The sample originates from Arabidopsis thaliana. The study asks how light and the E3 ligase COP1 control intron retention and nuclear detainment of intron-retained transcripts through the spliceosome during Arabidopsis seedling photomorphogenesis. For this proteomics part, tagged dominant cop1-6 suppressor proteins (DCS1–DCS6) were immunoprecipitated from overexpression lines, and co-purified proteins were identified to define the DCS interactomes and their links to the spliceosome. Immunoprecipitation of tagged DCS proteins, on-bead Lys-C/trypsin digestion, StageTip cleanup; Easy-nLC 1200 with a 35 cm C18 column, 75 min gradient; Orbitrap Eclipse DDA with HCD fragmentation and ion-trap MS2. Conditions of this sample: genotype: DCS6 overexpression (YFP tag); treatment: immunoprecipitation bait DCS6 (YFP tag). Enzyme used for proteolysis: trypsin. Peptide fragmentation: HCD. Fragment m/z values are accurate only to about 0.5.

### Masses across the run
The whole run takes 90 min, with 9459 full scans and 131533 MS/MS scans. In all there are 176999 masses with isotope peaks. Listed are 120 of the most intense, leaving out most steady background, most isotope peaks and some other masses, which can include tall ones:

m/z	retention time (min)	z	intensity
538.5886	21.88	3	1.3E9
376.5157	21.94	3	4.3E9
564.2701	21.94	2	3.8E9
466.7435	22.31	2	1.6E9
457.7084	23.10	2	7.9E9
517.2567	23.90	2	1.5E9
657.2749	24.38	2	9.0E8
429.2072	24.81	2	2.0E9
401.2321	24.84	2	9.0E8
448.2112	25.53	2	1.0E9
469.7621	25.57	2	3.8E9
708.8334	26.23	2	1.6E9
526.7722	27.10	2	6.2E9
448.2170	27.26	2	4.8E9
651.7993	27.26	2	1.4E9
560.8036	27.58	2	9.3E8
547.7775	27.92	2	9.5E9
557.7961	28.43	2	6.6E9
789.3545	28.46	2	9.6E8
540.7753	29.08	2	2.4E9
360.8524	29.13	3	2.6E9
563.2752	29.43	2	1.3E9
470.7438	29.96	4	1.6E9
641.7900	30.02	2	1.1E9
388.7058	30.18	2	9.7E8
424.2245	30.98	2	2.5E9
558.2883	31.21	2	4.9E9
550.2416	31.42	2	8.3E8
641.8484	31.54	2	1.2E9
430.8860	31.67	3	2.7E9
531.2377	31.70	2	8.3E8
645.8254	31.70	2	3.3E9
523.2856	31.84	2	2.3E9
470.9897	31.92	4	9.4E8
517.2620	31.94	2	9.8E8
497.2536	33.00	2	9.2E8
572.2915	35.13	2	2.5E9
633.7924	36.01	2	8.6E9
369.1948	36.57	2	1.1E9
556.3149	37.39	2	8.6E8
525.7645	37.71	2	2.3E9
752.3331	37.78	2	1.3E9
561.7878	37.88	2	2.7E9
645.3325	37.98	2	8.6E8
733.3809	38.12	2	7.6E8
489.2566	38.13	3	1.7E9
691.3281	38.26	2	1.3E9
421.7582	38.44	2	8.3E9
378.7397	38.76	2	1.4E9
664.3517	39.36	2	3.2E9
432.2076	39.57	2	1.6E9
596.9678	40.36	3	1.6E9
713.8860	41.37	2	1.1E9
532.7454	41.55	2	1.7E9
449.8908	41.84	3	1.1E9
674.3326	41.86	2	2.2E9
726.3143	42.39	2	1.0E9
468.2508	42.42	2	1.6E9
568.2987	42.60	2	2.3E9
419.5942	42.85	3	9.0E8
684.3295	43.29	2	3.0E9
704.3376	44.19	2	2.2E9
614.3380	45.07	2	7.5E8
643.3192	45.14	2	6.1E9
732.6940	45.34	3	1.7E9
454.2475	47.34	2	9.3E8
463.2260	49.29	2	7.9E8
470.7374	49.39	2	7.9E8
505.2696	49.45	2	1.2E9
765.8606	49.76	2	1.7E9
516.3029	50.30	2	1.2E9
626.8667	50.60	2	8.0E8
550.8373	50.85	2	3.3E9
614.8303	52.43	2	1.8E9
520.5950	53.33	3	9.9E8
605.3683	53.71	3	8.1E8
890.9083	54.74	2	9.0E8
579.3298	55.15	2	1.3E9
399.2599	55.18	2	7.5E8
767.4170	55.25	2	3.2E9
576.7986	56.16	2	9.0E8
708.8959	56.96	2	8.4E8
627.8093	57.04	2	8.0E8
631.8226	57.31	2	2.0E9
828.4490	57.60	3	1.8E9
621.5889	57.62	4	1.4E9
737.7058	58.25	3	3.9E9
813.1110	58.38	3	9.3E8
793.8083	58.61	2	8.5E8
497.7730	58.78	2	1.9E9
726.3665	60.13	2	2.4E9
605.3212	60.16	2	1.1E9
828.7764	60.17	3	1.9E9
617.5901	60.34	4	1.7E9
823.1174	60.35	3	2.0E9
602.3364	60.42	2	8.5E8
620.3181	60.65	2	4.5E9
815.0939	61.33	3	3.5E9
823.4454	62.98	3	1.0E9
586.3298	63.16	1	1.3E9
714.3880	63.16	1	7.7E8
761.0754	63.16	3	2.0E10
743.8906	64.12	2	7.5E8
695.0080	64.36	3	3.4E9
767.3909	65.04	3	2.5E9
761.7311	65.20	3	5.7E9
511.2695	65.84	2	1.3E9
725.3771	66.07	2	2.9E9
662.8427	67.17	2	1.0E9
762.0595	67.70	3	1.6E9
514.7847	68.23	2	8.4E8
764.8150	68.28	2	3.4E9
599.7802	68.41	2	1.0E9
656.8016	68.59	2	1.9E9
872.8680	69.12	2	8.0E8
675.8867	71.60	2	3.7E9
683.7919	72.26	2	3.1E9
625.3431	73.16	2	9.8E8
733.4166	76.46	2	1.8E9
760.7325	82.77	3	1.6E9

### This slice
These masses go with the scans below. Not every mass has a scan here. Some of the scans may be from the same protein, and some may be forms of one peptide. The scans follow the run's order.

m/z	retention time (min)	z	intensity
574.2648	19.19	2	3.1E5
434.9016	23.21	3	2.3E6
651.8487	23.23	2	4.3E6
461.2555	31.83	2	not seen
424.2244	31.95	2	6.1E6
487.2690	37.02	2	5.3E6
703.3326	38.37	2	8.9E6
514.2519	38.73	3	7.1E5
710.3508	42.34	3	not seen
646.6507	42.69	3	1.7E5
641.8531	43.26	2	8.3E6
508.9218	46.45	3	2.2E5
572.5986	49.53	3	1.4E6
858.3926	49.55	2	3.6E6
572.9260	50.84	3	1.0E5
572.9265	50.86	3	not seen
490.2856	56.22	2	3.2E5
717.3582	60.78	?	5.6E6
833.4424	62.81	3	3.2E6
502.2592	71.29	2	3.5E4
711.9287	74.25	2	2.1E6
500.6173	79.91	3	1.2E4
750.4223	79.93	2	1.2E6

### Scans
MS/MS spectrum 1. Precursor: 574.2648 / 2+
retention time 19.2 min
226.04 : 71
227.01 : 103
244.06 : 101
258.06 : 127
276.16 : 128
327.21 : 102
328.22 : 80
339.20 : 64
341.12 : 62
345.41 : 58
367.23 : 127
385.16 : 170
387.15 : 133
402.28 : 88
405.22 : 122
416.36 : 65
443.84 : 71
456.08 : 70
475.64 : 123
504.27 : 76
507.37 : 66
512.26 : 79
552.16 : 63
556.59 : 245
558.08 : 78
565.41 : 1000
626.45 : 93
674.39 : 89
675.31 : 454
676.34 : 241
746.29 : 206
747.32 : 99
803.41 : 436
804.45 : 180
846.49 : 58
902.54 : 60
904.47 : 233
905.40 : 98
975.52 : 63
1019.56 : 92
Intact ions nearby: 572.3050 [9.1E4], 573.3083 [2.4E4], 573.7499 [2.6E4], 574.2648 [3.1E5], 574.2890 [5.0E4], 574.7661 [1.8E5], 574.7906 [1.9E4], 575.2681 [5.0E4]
Assignment: QDTGAGNVEEK (prob. 99%)
Explained peaks: b2-H2O = 226.04; b2-NH3 = 227.01; b2 = 244.06; y2 = 276.16; b3-H2O = 327.21; b4-NH3 = 385.16; y3-H2O = 387.15; b4 or y8²⁺ = 402.28; y3 = 405.22; y9-H2O²⁺ = 443.84; b5-NH3 = 456.08; y4 = 504.27; b6-H2O = 512.26; prec-H2O²⁺ = 565.41; y6 = 675.31; y6 isotope = 676.34; y7 = 746.29; y7 isotope = 747.32; y8 = 803.41; y8 isotope = 804.45; y9 = 904.47; y9 isotope = 905.40; y10 = 1019.56

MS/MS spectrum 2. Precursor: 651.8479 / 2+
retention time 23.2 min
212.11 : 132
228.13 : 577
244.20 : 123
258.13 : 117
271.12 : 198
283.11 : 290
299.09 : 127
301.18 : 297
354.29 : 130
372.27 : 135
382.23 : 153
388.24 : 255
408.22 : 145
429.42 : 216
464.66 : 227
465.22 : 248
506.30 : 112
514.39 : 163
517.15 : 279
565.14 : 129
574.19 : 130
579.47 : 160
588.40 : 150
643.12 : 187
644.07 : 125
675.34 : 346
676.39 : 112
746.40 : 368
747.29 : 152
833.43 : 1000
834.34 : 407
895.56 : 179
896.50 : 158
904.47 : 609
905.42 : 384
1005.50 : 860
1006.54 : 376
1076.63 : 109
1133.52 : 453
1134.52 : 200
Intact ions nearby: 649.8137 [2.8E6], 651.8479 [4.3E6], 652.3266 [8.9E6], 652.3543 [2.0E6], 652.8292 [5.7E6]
Assignment: GVGGHGAALHAVEK (prob. 98%)
Explained peaks: y2-H2O = 258.13; b4 = 271.12; b5 = 408.22; b10²⁺ or y4-NH3 = 429.42; b6 = 465.22; b12²⁺ = 514.39; y10²⁺ = 517.15; y12²⁺ = 574.19; prec-H2O²⁺ = 643.12; y9 = 895.56

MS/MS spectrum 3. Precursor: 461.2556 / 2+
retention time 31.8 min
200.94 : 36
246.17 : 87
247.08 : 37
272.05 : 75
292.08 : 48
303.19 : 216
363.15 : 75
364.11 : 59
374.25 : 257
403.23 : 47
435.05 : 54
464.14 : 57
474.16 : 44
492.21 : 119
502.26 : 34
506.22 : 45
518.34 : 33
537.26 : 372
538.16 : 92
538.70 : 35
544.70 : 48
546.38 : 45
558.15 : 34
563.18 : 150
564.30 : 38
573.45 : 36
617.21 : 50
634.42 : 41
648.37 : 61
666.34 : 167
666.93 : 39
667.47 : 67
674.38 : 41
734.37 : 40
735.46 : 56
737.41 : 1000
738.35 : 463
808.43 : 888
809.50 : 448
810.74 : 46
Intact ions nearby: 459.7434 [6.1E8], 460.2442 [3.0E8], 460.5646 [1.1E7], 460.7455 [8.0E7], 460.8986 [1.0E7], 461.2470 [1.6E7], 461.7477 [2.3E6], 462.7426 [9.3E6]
Assignment: IAAEYAGVK (prob. 99%)
Explained peaks: y2 = 246.17; y3 = 303.19; y4 = 374.25; y5 = 537.26; y5 isotope = 538.16; y6 = 666.34; y7 = 737.41; y7 isotope = 738.35; y8 = 808.43; y8 isotope = 809.50

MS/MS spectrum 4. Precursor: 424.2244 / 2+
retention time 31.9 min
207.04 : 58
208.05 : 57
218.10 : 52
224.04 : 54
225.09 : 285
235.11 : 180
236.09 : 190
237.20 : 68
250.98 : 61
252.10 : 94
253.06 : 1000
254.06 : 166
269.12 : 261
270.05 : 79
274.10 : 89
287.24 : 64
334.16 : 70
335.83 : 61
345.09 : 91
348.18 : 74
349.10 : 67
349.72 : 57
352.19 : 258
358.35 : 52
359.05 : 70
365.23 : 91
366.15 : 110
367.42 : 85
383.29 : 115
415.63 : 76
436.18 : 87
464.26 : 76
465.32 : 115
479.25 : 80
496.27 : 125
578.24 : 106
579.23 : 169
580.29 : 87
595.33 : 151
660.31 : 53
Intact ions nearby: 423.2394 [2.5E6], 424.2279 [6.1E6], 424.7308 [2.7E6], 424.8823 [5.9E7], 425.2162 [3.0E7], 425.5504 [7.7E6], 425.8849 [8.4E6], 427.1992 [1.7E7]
Assignment: DHVLNHL (prob. 99%)
Explained peaks: a2 = 225.09; b2-H2O = 235.11; b2 = 253.06; y2 = 269.12; b3-H2O = 334.16; b3 = 352.19; y3-H2O = 365.23; y3-NH3 = 366.15; y3 = 383.29; b4 = 465.32; y4-NH3 = 479.25; y4 = 496.27; b5 = 579.23; y5 = 595.33

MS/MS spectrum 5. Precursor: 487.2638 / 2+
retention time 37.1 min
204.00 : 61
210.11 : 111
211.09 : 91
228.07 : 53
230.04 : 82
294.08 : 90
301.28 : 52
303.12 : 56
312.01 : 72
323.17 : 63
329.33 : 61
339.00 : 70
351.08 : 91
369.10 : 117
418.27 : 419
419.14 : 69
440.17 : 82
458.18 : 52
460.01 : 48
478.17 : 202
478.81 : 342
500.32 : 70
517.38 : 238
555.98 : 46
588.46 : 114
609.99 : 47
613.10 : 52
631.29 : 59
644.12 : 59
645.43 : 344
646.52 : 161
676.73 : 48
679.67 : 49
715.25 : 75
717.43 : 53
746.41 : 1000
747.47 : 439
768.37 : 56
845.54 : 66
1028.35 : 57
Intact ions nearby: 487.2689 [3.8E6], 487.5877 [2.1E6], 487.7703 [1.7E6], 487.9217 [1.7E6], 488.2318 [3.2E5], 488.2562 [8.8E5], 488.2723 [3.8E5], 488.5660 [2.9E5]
Assignment: QVTGAVGWR (prob. 99%)
Explained peaks: b2-H2O = 210.11; b2 = 228.07; a3 = 301.28; y6²⁺ = 323.17; b3 = 329.33; y3 = 418.27; y3 isotope = 419.14; b5-NH3 = 440.17; prec-H2O²⁺ = 478.17; y4-NH3 = 500.32; y4 = 517.38; y5 = 588.46; y6 = 645.43; y6 isotope = 646.52; y7 = 746.41; y7 isotope = 747.47; y8 = 845.54

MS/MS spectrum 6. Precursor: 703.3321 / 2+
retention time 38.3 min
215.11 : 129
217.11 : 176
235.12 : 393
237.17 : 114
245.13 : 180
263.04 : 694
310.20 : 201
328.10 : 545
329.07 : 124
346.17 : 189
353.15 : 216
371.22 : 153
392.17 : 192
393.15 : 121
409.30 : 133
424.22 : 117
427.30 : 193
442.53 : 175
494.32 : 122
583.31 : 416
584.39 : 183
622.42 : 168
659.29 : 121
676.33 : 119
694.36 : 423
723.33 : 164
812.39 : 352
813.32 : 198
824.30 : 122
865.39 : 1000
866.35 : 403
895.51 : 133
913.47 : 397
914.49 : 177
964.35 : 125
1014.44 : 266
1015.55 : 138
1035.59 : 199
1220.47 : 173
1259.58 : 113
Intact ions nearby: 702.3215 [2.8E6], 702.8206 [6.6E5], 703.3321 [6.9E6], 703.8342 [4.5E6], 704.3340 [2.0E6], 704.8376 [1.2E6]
Assignment: FDETTTQGVVHTA (prob. 99%)
Explained peaks: a2 = 235.12; b2-H2O = 245.13; b2 = 263.04; y3-H2O = 310.20; y3 = 328.10; b3 = 392.17; y4-H2O = 409.30; y4 = 427.30; y6 = 583.31; y6 isotope = 584.39; prec-H2O²⁺ = 694.36; y8 = 812.39; y8 isotope = 813.32; y9-H2O = 895.51; y9 = 913.47; y9 isotope = 914.49; y10 = 1014.44; y10 isotope = 1015.55

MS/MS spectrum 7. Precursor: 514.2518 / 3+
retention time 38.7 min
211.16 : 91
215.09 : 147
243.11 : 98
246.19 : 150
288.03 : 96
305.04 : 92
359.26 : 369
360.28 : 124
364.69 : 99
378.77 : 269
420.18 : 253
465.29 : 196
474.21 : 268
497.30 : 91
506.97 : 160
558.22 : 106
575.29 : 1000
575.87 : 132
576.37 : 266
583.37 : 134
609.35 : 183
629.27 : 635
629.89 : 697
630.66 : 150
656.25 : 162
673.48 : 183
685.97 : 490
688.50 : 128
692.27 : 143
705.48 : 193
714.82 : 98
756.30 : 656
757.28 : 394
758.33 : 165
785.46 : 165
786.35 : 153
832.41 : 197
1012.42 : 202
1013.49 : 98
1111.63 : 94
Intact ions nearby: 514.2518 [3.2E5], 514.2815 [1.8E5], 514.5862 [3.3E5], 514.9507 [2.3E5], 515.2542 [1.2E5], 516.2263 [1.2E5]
Assignment: LENHDM(+15.99)PLTDAIR (prob. 99%)
Explained peaks: a2 = 215.09; b2 = 243.11; b5²⁺ = 305.04; y3 = 359.26; y3 isotope = 360.28; b6²⁺ = 378.77; y4 = 474.21; y5-NH3 = 558.22; y5 = 575.29; b5 = 609.35; y6 = 688.50; y12-H2O²⁺ = 705.48; y12²⁺ = 714.82; b6 = 756.30; b6 isotope = 757.28; y7 = 785.46

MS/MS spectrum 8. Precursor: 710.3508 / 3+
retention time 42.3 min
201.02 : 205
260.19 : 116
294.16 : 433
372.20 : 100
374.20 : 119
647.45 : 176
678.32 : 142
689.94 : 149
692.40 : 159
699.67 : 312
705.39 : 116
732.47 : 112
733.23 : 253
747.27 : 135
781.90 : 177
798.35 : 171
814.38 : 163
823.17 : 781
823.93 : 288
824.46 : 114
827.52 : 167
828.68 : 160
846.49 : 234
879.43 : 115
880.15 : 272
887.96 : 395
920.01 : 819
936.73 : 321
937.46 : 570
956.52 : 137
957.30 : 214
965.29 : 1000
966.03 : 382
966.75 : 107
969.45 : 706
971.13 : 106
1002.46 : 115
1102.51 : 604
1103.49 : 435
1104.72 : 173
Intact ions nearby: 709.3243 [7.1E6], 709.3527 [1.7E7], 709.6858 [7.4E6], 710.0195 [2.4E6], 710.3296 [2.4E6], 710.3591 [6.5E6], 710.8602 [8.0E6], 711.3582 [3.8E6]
Assignment: SLGNIYQNHPSGVDSSNIAR (prob. 80%); alternatively none of these (prob. 20%)
Explained peaks: b2 = 201.02; b4 = 372.20; y6 = 647.45; y15²⁺ = 823.17; y16²⁺ = 879.43; y17²⁺ = 936.73; y18²⁺ = 965.29; y11 = 1102.51; y11 isotope = 1103.49

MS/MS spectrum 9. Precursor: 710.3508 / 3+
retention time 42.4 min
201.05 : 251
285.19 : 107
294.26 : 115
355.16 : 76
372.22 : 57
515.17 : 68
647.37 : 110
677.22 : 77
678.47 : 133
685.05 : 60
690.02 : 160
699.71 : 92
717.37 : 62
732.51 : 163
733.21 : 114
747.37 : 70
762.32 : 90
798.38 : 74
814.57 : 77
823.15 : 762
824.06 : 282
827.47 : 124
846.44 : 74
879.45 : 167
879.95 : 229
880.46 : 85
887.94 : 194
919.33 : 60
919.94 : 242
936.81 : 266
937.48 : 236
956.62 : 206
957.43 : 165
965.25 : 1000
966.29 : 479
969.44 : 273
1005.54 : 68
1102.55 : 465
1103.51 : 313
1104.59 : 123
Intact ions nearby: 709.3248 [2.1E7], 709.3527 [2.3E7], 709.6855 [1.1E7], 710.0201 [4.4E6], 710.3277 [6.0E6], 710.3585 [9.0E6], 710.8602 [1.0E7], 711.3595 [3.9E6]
Assignment: SLGNIYQNHPSGVDSSNIAR (prob. 90%)
Explained peaks: b2 = 201.05; b4-NH3 = 355.16; b4 = 372.22; y6 = 647.37; y13²⁺ = 677.22; y14-H2O²⁺ = 732.51; y7 = 762.32; y15²⁺ = 823.15; y16²⁺ = 879.45; y17²⁺ = 936.81; y18²⁺ = 965.25; b19-NH3²⁺ or b19-H2O²⁺ = 969.44; y10 = 1005.54; y11 = 1102.55; y11 isotope = 1103.51

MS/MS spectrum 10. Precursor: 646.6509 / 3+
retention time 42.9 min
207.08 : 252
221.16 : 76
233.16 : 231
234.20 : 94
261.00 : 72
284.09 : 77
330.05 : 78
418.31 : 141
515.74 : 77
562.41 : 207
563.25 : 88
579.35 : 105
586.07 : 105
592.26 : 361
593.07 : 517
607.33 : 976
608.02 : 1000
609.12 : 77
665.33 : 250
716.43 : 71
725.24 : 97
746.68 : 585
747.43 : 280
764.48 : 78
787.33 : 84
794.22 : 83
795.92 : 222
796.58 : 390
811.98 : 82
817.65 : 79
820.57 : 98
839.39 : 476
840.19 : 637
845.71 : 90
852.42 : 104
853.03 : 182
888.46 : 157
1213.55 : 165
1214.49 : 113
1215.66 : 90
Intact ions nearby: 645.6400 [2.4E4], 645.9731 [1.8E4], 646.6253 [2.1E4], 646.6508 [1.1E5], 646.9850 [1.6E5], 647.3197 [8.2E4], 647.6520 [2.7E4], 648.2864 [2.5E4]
Assignment: YPSVYDPYGPRPQPSSK (prob. 90%)
Explained peaks: a2 = 233.16; b2 = 261.00; b3-H2O = 330.05; y4 = 418.31; b5-H2O or y16³⁺ = 592.26; y11²⁺ = 607.33; y12²⁺ = 665.33; b6 = 725.24; y13²⁺ = 746.68; y14²⁺ = 795.92; y15²⁺ = 839.39; b15²⁺ = 853.03; y11 = 1213.55; y11 isotope = 1214.49

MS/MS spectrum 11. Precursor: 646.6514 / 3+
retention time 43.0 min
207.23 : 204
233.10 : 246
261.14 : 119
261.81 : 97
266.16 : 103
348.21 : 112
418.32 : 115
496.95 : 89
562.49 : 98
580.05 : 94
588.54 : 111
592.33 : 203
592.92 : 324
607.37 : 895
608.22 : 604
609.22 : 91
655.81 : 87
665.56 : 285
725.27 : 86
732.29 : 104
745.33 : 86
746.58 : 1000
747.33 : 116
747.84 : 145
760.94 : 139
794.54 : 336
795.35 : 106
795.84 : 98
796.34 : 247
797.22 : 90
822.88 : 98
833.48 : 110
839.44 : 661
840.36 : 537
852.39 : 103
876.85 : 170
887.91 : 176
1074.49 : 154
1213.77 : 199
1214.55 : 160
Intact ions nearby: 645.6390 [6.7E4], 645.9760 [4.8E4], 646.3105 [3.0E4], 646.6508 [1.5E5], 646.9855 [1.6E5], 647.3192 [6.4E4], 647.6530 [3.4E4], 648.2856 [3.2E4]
Same precursor as scan 10 and at about the same time. Recurring here: that scan's b2, b6, y4, y11, y11²⁺, y13²⁺, y14²⁺ and y15²⁺.
Assignment: YPSVYDPYGPRPQPSSK (prob. 90%)
Explained peaks: a2 = 233.10; b2 = 261.14; b3 = 348.21; y4 = 418.32; b5-H2O or y16³⁺ = 592.33; y11²⁺ = 607.37; b6 = 725.27; y13²⁺ = 746.58; b13²⁺ = 760.94; y14²⁺ = 796.34; y15²⁺ = 839.44; y11 = 1213.77

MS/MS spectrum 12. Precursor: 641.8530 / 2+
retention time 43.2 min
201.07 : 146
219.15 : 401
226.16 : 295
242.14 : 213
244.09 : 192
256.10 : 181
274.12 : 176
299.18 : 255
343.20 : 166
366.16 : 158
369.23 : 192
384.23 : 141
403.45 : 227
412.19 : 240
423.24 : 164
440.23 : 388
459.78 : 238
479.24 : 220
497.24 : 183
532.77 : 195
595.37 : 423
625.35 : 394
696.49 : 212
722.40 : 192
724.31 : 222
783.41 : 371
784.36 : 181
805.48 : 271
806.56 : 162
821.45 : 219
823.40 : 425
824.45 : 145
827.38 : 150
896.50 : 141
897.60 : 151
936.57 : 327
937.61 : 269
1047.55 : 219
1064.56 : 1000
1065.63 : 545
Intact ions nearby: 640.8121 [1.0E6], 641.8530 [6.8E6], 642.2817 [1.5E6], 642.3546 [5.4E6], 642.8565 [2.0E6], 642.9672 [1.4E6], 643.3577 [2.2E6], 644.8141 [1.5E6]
Assignment: DKPVPNATLQVT (prob. 99%)
Explained peaks: y2-H2O = 201.07; y2 = 219.15; b2-H2O = 226.16; b2 = 244.09; a4 = 412.19; b4-NH3 = 423.24; b4 = 440.23; b10²⁺ = 532.77; b7 = 722.40; b8-H2O = 805.48; b8-H2O isotope = 806.56; b8 = 823.40; b8 isotope = 824.45; b9 = 936.57; b10-NH3 = 1047.55; b10 = 1064.56; b10 isotope = 1065.63

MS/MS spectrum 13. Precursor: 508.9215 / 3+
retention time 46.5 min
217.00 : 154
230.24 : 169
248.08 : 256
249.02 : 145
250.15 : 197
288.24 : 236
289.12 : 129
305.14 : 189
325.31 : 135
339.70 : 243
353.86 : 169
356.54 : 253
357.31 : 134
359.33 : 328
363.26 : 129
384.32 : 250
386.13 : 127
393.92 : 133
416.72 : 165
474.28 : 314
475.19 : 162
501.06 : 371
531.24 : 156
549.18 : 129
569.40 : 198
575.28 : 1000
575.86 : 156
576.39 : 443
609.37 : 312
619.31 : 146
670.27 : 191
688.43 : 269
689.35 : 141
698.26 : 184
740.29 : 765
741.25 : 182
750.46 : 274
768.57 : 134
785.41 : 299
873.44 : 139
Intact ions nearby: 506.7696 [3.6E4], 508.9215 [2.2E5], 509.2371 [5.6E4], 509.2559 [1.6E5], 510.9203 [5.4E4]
Compared with scan 7, this peptide measures about 15.99 Da lighter. Shared peaks include that scan's b5, b5²⁺, y3, y4, y5, y6 and y7. Moved by the same mass: that scan's b6 to 740.29.
Assignment: LENHDMPLTDAIR (prob. 99%)
Explained peaks: y2 = 288.24; b5²⁺ = 305.14; y3 = 359.33; y4 = 474.28; y5 = 575.28; b5 = 609.37; b11²⁺ = 619.31; y6 = 688.43; y6 isotope = 689.35; b6 = 740.29; b6 isotope = 741.25; y7 = 785.41

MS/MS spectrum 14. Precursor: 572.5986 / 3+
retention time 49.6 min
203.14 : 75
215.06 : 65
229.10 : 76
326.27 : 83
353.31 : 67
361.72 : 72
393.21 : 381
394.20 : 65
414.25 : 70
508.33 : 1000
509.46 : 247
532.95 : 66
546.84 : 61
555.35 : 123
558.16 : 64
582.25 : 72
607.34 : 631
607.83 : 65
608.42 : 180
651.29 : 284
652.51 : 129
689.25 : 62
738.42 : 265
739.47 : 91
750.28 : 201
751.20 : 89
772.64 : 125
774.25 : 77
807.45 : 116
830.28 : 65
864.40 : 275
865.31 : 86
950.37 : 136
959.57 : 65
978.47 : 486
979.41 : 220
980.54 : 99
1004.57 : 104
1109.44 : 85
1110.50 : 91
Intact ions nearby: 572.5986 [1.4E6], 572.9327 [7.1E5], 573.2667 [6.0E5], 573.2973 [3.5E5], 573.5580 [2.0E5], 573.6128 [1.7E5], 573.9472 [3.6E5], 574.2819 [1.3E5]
Assignment: TYRDDVGGNMVDAFR (prob. 99%)
Explained peaks: b5²⁺ = 326.27; y3 = 393.21; y3 isotope = 394.20; y4 = 508.33; y4 isotope = 509.46; b10²⁺ = 555.35; y5 = 607.34; b5 = 651.29; y6 = 738.42; y6 isotope = 739.47; b6 = 750.28; b6 isotope = 751.20; b7 = 807.45; b8 = 864.40; b8 isotope = 865.31; b9 = 978.47; b9 isotope = 979.41; b10 = 1109.44

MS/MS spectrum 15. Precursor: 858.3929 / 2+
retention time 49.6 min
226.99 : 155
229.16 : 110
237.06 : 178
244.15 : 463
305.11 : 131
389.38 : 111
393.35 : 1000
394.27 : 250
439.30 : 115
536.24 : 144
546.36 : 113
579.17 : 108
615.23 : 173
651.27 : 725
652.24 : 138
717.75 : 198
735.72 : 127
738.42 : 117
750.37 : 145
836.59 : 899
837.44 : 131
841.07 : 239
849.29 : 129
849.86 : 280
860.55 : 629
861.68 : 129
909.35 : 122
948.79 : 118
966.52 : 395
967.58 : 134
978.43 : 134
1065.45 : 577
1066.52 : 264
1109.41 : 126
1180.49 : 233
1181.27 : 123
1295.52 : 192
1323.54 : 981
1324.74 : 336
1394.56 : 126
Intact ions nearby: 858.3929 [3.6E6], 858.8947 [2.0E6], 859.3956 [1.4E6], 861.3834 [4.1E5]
The same neutral mass as scan 14, in a different charge state and at about the same time. The peaks in common include scan 14's b5, b6, b9, b10 and y6.
Assignment: TYRDDVGGNMVDAFR (prob. 99%)
Explained peaks: a2 = 237.06; y2-NH3 = 305.11; y3 or a3 = 393.35; b4 = 536.24; b5 = 651.27; b5 isotope = 652.24; y6 = 738.42; b6 = 750.37; prec-H2O²⁺ = 849.29; y8 = 909.35; y9 = 966.52; y9 isotope = 967.58; b9 = 978.43; y10 = 1065.45; y10 isotope = 1066.52; b10 = 1109.41; y11 = 1180.49; y12 = 1295.52; b12 = 1323.54; b13 = 1394.56

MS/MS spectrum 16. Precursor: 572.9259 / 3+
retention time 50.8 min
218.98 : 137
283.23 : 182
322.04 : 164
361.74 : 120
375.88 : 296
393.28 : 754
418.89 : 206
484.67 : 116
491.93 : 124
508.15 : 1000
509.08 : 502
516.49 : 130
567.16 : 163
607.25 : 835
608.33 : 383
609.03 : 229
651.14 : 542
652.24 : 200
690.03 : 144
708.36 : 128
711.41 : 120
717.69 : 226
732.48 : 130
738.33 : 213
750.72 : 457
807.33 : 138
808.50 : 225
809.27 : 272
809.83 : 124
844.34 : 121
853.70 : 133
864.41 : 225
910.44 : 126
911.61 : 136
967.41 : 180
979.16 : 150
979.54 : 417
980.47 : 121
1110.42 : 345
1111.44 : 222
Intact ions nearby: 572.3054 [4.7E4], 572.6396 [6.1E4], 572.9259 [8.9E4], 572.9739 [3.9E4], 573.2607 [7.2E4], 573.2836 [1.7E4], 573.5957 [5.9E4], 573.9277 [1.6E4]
Against scan 14, the neutral mass is about 0.98 Da heavier. Recurring here: that scan's b5, b7, b8, y3, y4, y5 and y6.
Assignment: TYRDDVGGN(+0.98)MVDAFR (prob. 99%)
Explained peaks: y2 = 322.04; b6²⁺ = 375.88; y3 = 393.28; y9²⁺ = 484.67; y4 = 508.15; prec-H2O³⁺ = 567.16; y5 = 607.25; y5 isotope = 608.33; b5 = 651.14; b5 isotope = 652.24; y6 = 738.33; b7 = 807.33; y14²⁺ = 808.50; b8 = 864.41; y8 = 910.44; y9 = 967.41; b9 = 979.54; b9 isotope = 980.47; b10 = 1110.42; b10 isotope = 1111.44

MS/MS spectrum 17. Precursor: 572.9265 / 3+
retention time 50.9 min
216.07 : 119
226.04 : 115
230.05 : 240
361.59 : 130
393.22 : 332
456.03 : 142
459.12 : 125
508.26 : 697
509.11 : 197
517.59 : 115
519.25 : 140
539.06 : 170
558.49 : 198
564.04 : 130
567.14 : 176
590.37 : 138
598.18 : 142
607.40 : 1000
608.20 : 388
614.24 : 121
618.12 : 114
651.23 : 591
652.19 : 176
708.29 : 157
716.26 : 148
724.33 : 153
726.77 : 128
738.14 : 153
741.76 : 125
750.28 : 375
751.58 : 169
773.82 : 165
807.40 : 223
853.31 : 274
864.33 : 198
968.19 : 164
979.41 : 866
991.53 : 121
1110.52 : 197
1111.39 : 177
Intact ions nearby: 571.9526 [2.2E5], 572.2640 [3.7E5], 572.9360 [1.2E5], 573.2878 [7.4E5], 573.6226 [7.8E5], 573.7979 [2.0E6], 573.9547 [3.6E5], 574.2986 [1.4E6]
The same precursor as scan 16 and at about the same time. Shared peaks include that scan's b7, b8, b9, b10, y3, y4, y5 and y6.
Assignment: TYRDDVGGN(+0.98)MVDAFR (prob. 99%)
Explained peaks: y3 = 393.22; y8²⁺ = 456.03; y4 = 508.26; y4 isotope = 509.11; b4-NH3 = 519.25; prec-H2O³⁺ = 567.14; y5-NH3 = 590.37; y5 = 607.40; y5 isotope = 608.20; b5 = 651.23; b5 isotope = 652.19; y13²⁺ = 726.77; y6 = 738.14; b6 = 750.28; b7 = 807.40; y7 = 853.31; b8 = 864.33; b9 = 979.41; b10 = 1110.52

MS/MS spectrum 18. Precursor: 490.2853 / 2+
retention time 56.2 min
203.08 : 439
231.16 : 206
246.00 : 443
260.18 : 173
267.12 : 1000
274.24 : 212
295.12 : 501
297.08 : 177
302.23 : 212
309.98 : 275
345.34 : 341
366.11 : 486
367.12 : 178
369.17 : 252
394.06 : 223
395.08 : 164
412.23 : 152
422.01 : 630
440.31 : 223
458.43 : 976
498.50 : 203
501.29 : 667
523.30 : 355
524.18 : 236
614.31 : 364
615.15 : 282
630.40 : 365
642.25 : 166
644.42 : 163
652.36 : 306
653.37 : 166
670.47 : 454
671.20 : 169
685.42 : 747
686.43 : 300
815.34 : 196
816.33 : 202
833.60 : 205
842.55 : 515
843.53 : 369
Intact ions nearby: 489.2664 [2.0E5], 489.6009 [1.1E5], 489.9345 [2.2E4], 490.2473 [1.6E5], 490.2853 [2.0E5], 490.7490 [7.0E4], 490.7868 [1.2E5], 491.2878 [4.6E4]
Assignment: M(+15.99)FALGVVVK (prob. 99%)
Explained peaks: y2 = 246.00; a2 = 267.12; b2 = 295.12; y3 = 345.34; b3 = 366.11; y5 = 501.29; y6 = 614.31; y7 = 685.42; y7 isotope = 686.43; b8-H2O = 815.34

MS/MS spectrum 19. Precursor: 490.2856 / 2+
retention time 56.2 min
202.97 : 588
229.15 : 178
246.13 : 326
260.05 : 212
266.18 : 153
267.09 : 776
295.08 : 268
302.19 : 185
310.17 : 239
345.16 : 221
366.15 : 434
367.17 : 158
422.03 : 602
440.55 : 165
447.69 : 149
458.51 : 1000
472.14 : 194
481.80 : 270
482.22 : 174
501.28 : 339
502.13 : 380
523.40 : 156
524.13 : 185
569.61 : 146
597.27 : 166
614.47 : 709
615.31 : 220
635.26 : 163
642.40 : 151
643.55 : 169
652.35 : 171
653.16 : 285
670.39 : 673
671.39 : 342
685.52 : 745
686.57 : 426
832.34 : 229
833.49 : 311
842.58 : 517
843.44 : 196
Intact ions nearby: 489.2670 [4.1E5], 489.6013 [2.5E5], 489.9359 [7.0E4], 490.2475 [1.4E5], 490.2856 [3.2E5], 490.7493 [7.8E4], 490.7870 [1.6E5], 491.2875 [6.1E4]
Same precursor as scan 18 and at about the same time. Shared peaks include that scan's b2, b3, y2, y3, y5, y6 and y7.
Assignment: M(+15.99)FALGVVVK (prob. 99%)
Explained peaks: y2-NH3 = 229.15; y2 = 246.13; a2 = 267.09; b2 = 295.08; y3 = 345.16; b3 = 366.15; y5 = 501.28; y6-NH3 = 597.27; y6 = 614.47; y6 isotope = 615.31; b6 = 635.26; y7 = 685.52; y7 isotope = 686.57; y8 = 832.34; b8 = 833.49

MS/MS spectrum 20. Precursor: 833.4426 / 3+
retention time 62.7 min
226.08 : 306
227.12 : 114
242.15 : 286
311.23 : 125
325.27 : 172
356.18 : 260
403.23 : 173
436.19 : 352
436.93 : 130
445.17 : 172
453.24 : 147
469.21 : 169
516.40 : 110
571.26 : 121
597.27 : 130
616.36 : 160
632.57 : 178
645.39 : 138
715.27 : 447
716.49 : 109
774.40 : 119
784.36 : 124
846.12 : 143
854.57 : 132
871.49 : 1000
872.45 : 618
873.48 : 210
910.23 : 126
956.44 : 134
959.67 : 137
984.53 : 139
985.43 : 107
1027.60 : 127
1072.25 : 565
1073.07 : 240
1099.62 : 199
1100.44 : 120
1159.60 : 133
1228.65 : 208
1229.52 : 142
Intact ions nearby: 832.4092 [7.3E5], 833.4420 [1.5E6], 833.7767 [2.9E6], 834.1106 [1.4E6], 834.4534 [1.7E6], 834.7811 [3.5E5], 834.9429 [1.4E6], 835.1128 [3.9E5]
Assignment: AVANPQVQYVSIEDIPEEIKQK (prob. 99%)
Explained peaks: b3 = 242.15; b4 = 356.18; y3 = 403.23; b5-NH3 or y7²⁺ = 436.19; b5 = 453.24; y4 = 516.40; y5 = 645.39; y12²⁺ or y18³⁺ = 715.27; y6 = 774.40; y14²⁺ = 846.12; y7 = 871.49; y7 isotope = 872.45; y15²⁺ = 910.23; y16²⁺ = 959.67; y8 = 984.53; y8 isotope = 985.43; y18²⁺ = 1072.25; y9 = 1099.62; y9 isotope = 1100.44; y10 = 1228.65; y10 isotope = 1229.52

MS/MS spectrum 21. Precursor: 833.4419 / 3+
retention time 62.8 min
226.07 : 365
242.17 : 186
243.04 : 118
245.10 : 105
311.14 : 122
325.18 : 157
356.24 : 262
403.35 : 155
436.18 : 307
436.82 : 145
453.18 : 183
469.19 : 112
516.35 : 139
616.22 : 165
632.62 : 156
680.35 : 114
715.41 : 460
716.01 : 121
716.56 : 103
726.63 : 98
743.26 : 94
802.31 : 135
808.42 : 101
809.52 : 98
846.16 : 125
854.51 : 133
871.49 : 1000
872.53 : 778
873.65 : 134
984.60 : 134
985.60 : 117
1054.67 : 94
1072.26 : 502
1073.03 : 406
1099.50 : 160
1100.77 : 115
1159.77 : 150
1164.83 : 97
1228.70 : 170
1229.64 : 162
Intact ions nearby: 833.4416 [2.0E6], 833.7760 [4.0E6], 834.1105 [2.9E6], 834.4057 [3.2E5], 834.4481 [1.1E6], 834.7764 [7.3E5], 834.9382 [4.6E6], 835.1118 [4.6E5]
The same precursor as scan 20 and at about the same time. Recurring here: that scan's y3, y4, y7, y8, y9, y10, y14²⁺ and y18²⁺.
Assignment: AVANPQVQYVSIEDIPEEIKQK (prob. 99%)
Explained peaks: b3 = 242.17; b4 = 356.24; y3 = 403.35; y7²⁺ or b5-NH3 = 436.18; b5 = 453.18; y4 = 516.35; b7 = 680.35; b8 = 808.42; y14²⁺ = 846.16; y7 = 871.49; y8 = 984.60; y18²⁺ = 1072.26; y9 = 1099.50; y20²⁺ = 1164.83; y10 = 1228.70; y10 isotope = 1229.64

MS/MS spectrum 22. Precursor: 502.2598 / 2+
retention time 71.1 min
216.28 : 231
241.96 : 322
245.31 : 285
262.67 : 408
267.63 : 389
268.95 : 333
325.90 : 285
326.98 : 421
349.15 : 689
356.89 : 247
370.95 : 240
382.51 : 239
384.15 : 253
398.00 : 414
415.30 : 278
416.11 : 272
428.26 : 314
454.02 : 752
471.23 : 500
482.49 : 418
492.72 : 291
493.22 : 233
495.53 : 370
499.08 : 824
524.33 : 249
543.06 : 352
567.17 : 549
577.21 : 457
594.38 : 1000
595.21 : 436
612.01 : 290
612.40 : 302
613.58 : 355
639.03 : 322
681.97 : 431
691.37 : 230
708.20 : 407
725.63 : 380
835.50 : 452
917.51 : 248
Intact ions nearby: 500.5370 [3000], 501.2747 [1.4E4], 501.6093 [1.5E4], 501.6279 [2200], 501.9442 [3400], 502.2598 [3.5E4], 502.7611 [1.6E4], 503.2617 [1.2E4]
Assignment: unknown

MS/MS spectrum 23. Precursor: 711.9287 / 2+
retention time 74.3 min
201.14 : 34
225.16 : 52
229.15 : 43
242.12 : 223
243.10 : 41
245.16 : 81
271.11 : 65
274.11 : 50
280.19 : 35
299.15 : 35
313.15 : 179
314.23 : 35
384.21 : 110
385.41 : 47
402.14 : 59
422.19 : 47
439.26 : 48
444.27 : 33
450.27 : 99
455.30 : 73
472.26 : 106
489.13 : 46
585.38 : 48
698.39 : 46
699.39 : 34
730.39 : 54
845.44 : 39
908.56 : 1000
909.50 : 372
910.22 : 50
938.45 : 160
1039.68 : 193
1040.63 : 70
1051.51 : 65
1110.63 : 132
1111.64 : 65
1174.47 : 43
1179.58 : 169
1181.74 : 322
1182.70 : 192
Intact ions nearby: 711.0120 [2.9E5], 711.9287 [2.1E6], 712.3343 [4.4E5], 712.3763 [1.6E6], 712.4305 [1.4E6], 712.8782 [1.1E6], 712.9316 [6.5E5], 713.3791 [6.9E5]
Assignment: IQAAMPILLPSLR (prob. 99%)
Explained peaks: b2-NH3 = 225.16; b2 = 242.12; y2-NH3 = 271.11; b3 = 313.15; b4 = 384.21; y4 = 472.26; y5 = 585.38; y6 = 698.39; y8 = 908.56; y8 isotope = 909.50; y9 = 1039.68; y9 isotope = 1040.63; y10 = 1110.63; y10 isotope = 1111.64; y11 = 1181.74; y11 isotope = 1182.70

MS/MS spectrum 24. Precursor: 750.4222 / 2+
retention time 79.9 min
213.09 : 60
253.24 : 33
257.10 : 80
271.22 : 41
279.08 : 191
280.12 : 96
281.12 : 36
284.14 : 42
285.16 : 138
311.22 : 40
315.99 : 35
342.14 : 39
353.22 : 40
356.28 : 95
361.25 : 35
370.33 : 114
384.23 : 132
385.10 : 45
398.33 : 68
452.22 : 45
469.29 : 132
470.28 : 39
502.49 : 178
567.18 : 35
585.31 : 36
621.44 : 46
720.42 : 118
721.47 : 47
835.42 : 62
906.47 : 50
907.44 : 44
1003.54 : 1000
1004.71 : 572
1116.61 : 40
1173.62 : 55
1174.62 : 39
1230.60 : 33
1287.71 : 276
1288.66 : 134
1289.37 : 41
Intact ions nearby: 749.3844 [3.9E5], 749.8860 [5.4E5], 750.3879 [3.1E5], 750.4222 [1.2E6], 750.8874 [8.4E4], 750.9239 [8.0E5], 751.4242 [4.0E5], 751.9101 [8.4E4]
Assignment: VLGGGLPADVFLWR (prob. 99%)
Explained peaks: b2 = 213.09; a5 = 356.28; y2 = 361.25; b5 = 384.23; b5 isotope = 385.10; a6 = 469.29; y8²⁺ = 502.49; y4 = 621.44; y5 = 720.42; y5 isotope = 721.47; y6 = 835.42; y7 = 906.47; y8 = 1003.54; y8 isotope = 1004.71; y9 = 1116.61; y10 = 1173.62; y10 isotope = 1174.62; y11 = 1230.60; y12 = 1287.71; y12 isotope = 1288.66

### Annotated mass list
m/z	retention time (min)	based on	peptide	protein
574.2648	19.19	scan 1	QDTGAGNVEEK	Large ribosomal subunit protein bL12 C-terminal domain-containing protein (A0A384L0Y5)
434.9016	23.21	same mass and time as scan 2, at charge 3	GVGGHGAALHAVEK	LPD1 (or a close relative)
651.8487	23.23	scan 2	GVGGHGAALHAVEK	LPD1 (or a close relative)
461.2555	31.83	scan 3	IAAEYAGVK	At1g57720
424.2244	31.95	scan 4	DHVLNHL	LPD1 (or a close relative)
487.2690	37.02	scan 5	QVTGAVGWR	AP2M
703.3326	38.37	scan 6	FDETTTQGVVHTA	PETs
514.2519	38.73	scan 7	LENHDM(+15.99)PLTDAIR	MED12
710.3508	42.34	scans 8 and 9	SLGNIYQNHPSGVDSSNIAR	MED12
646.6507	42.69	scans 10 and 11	YPSVYDPYGPRPQPSSK	Large ribosomal subunit protein bL12 C-terminal domain-containing protein (A0A384L0Y5)
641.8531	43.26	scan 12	DKPVPNATLQVT	AP2M
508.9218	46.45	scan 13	LENHDMPLTDAIR	MED12
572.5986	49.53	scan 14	TYRDDVGGNMVDAFR	AP2M
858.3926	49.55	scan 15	TYRDDVGGNMVDAFR	AP2M
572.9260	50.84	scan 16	TYRDDVGGN(+0.98)MVDAFR	AP2M
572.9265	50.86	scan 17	TYRDDVGGN(+0.98)MVDAFR	AP2M
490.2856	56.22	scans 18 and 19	M(+15.99)FALGVVVK	AP2M
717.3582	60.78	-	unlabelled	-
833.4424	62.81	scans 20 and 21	AVANPQVQYVSIEDIPEEIKQK	PETs
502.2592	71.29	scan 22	unlabelled	-
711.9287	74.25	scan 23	IQAAMPILLPSLR	MED12
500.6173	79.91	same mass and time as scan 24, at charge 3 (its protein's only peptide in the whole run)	VLGGGLPADVFLWR	RTNLB6 (rests on one peptide)
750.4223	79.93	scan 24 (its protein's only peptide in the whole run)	VLGGGLPADVFLWR	RTNLB6 (rests on one peptide)

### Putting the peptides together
- Scans 1, 10 and 11: 2 peptides of Large ribosomal subunit protein bL12 C-terminal domain-containing protein (At3g06040, A0A384L0Y5). These scans cover residues 43-59 and 103-113 of its 186 residues.
- Scans 2 and 4: 2 peptides of Dihydrolipoyl dehydrogenase 1, chloroplastic (LPD1, A8MS68). These scans cover residues 95-108 and 429-435 of its 623 residues. Each could also come from a close relative.
- Scans 5, 12, 14, 15, 16, 17, 18 and 19: 4 peptides of AP-2 complex subunit mu (AP2M, O23140). These scans cover residues 22-36, 152-169 and 320-328 of its 438 residues.
- Scans 6, 20 and 21: 2 peptides of Polyprotein of EF-Ts, chloroplastic (PETs, Q9SZD6). These scans cover residues 325-337 and 854-875 of its 953 residues.
- Scans 7, 9, 13 and 23: 3 peptides of Mediator of RNA polymerase II transcription subunit 12 (MED12, H3K2Y6). These scans cover residues 1315-1334, 1694-1706 and 2100-2112 of its 2235 residues. Scan 8 may belong here too.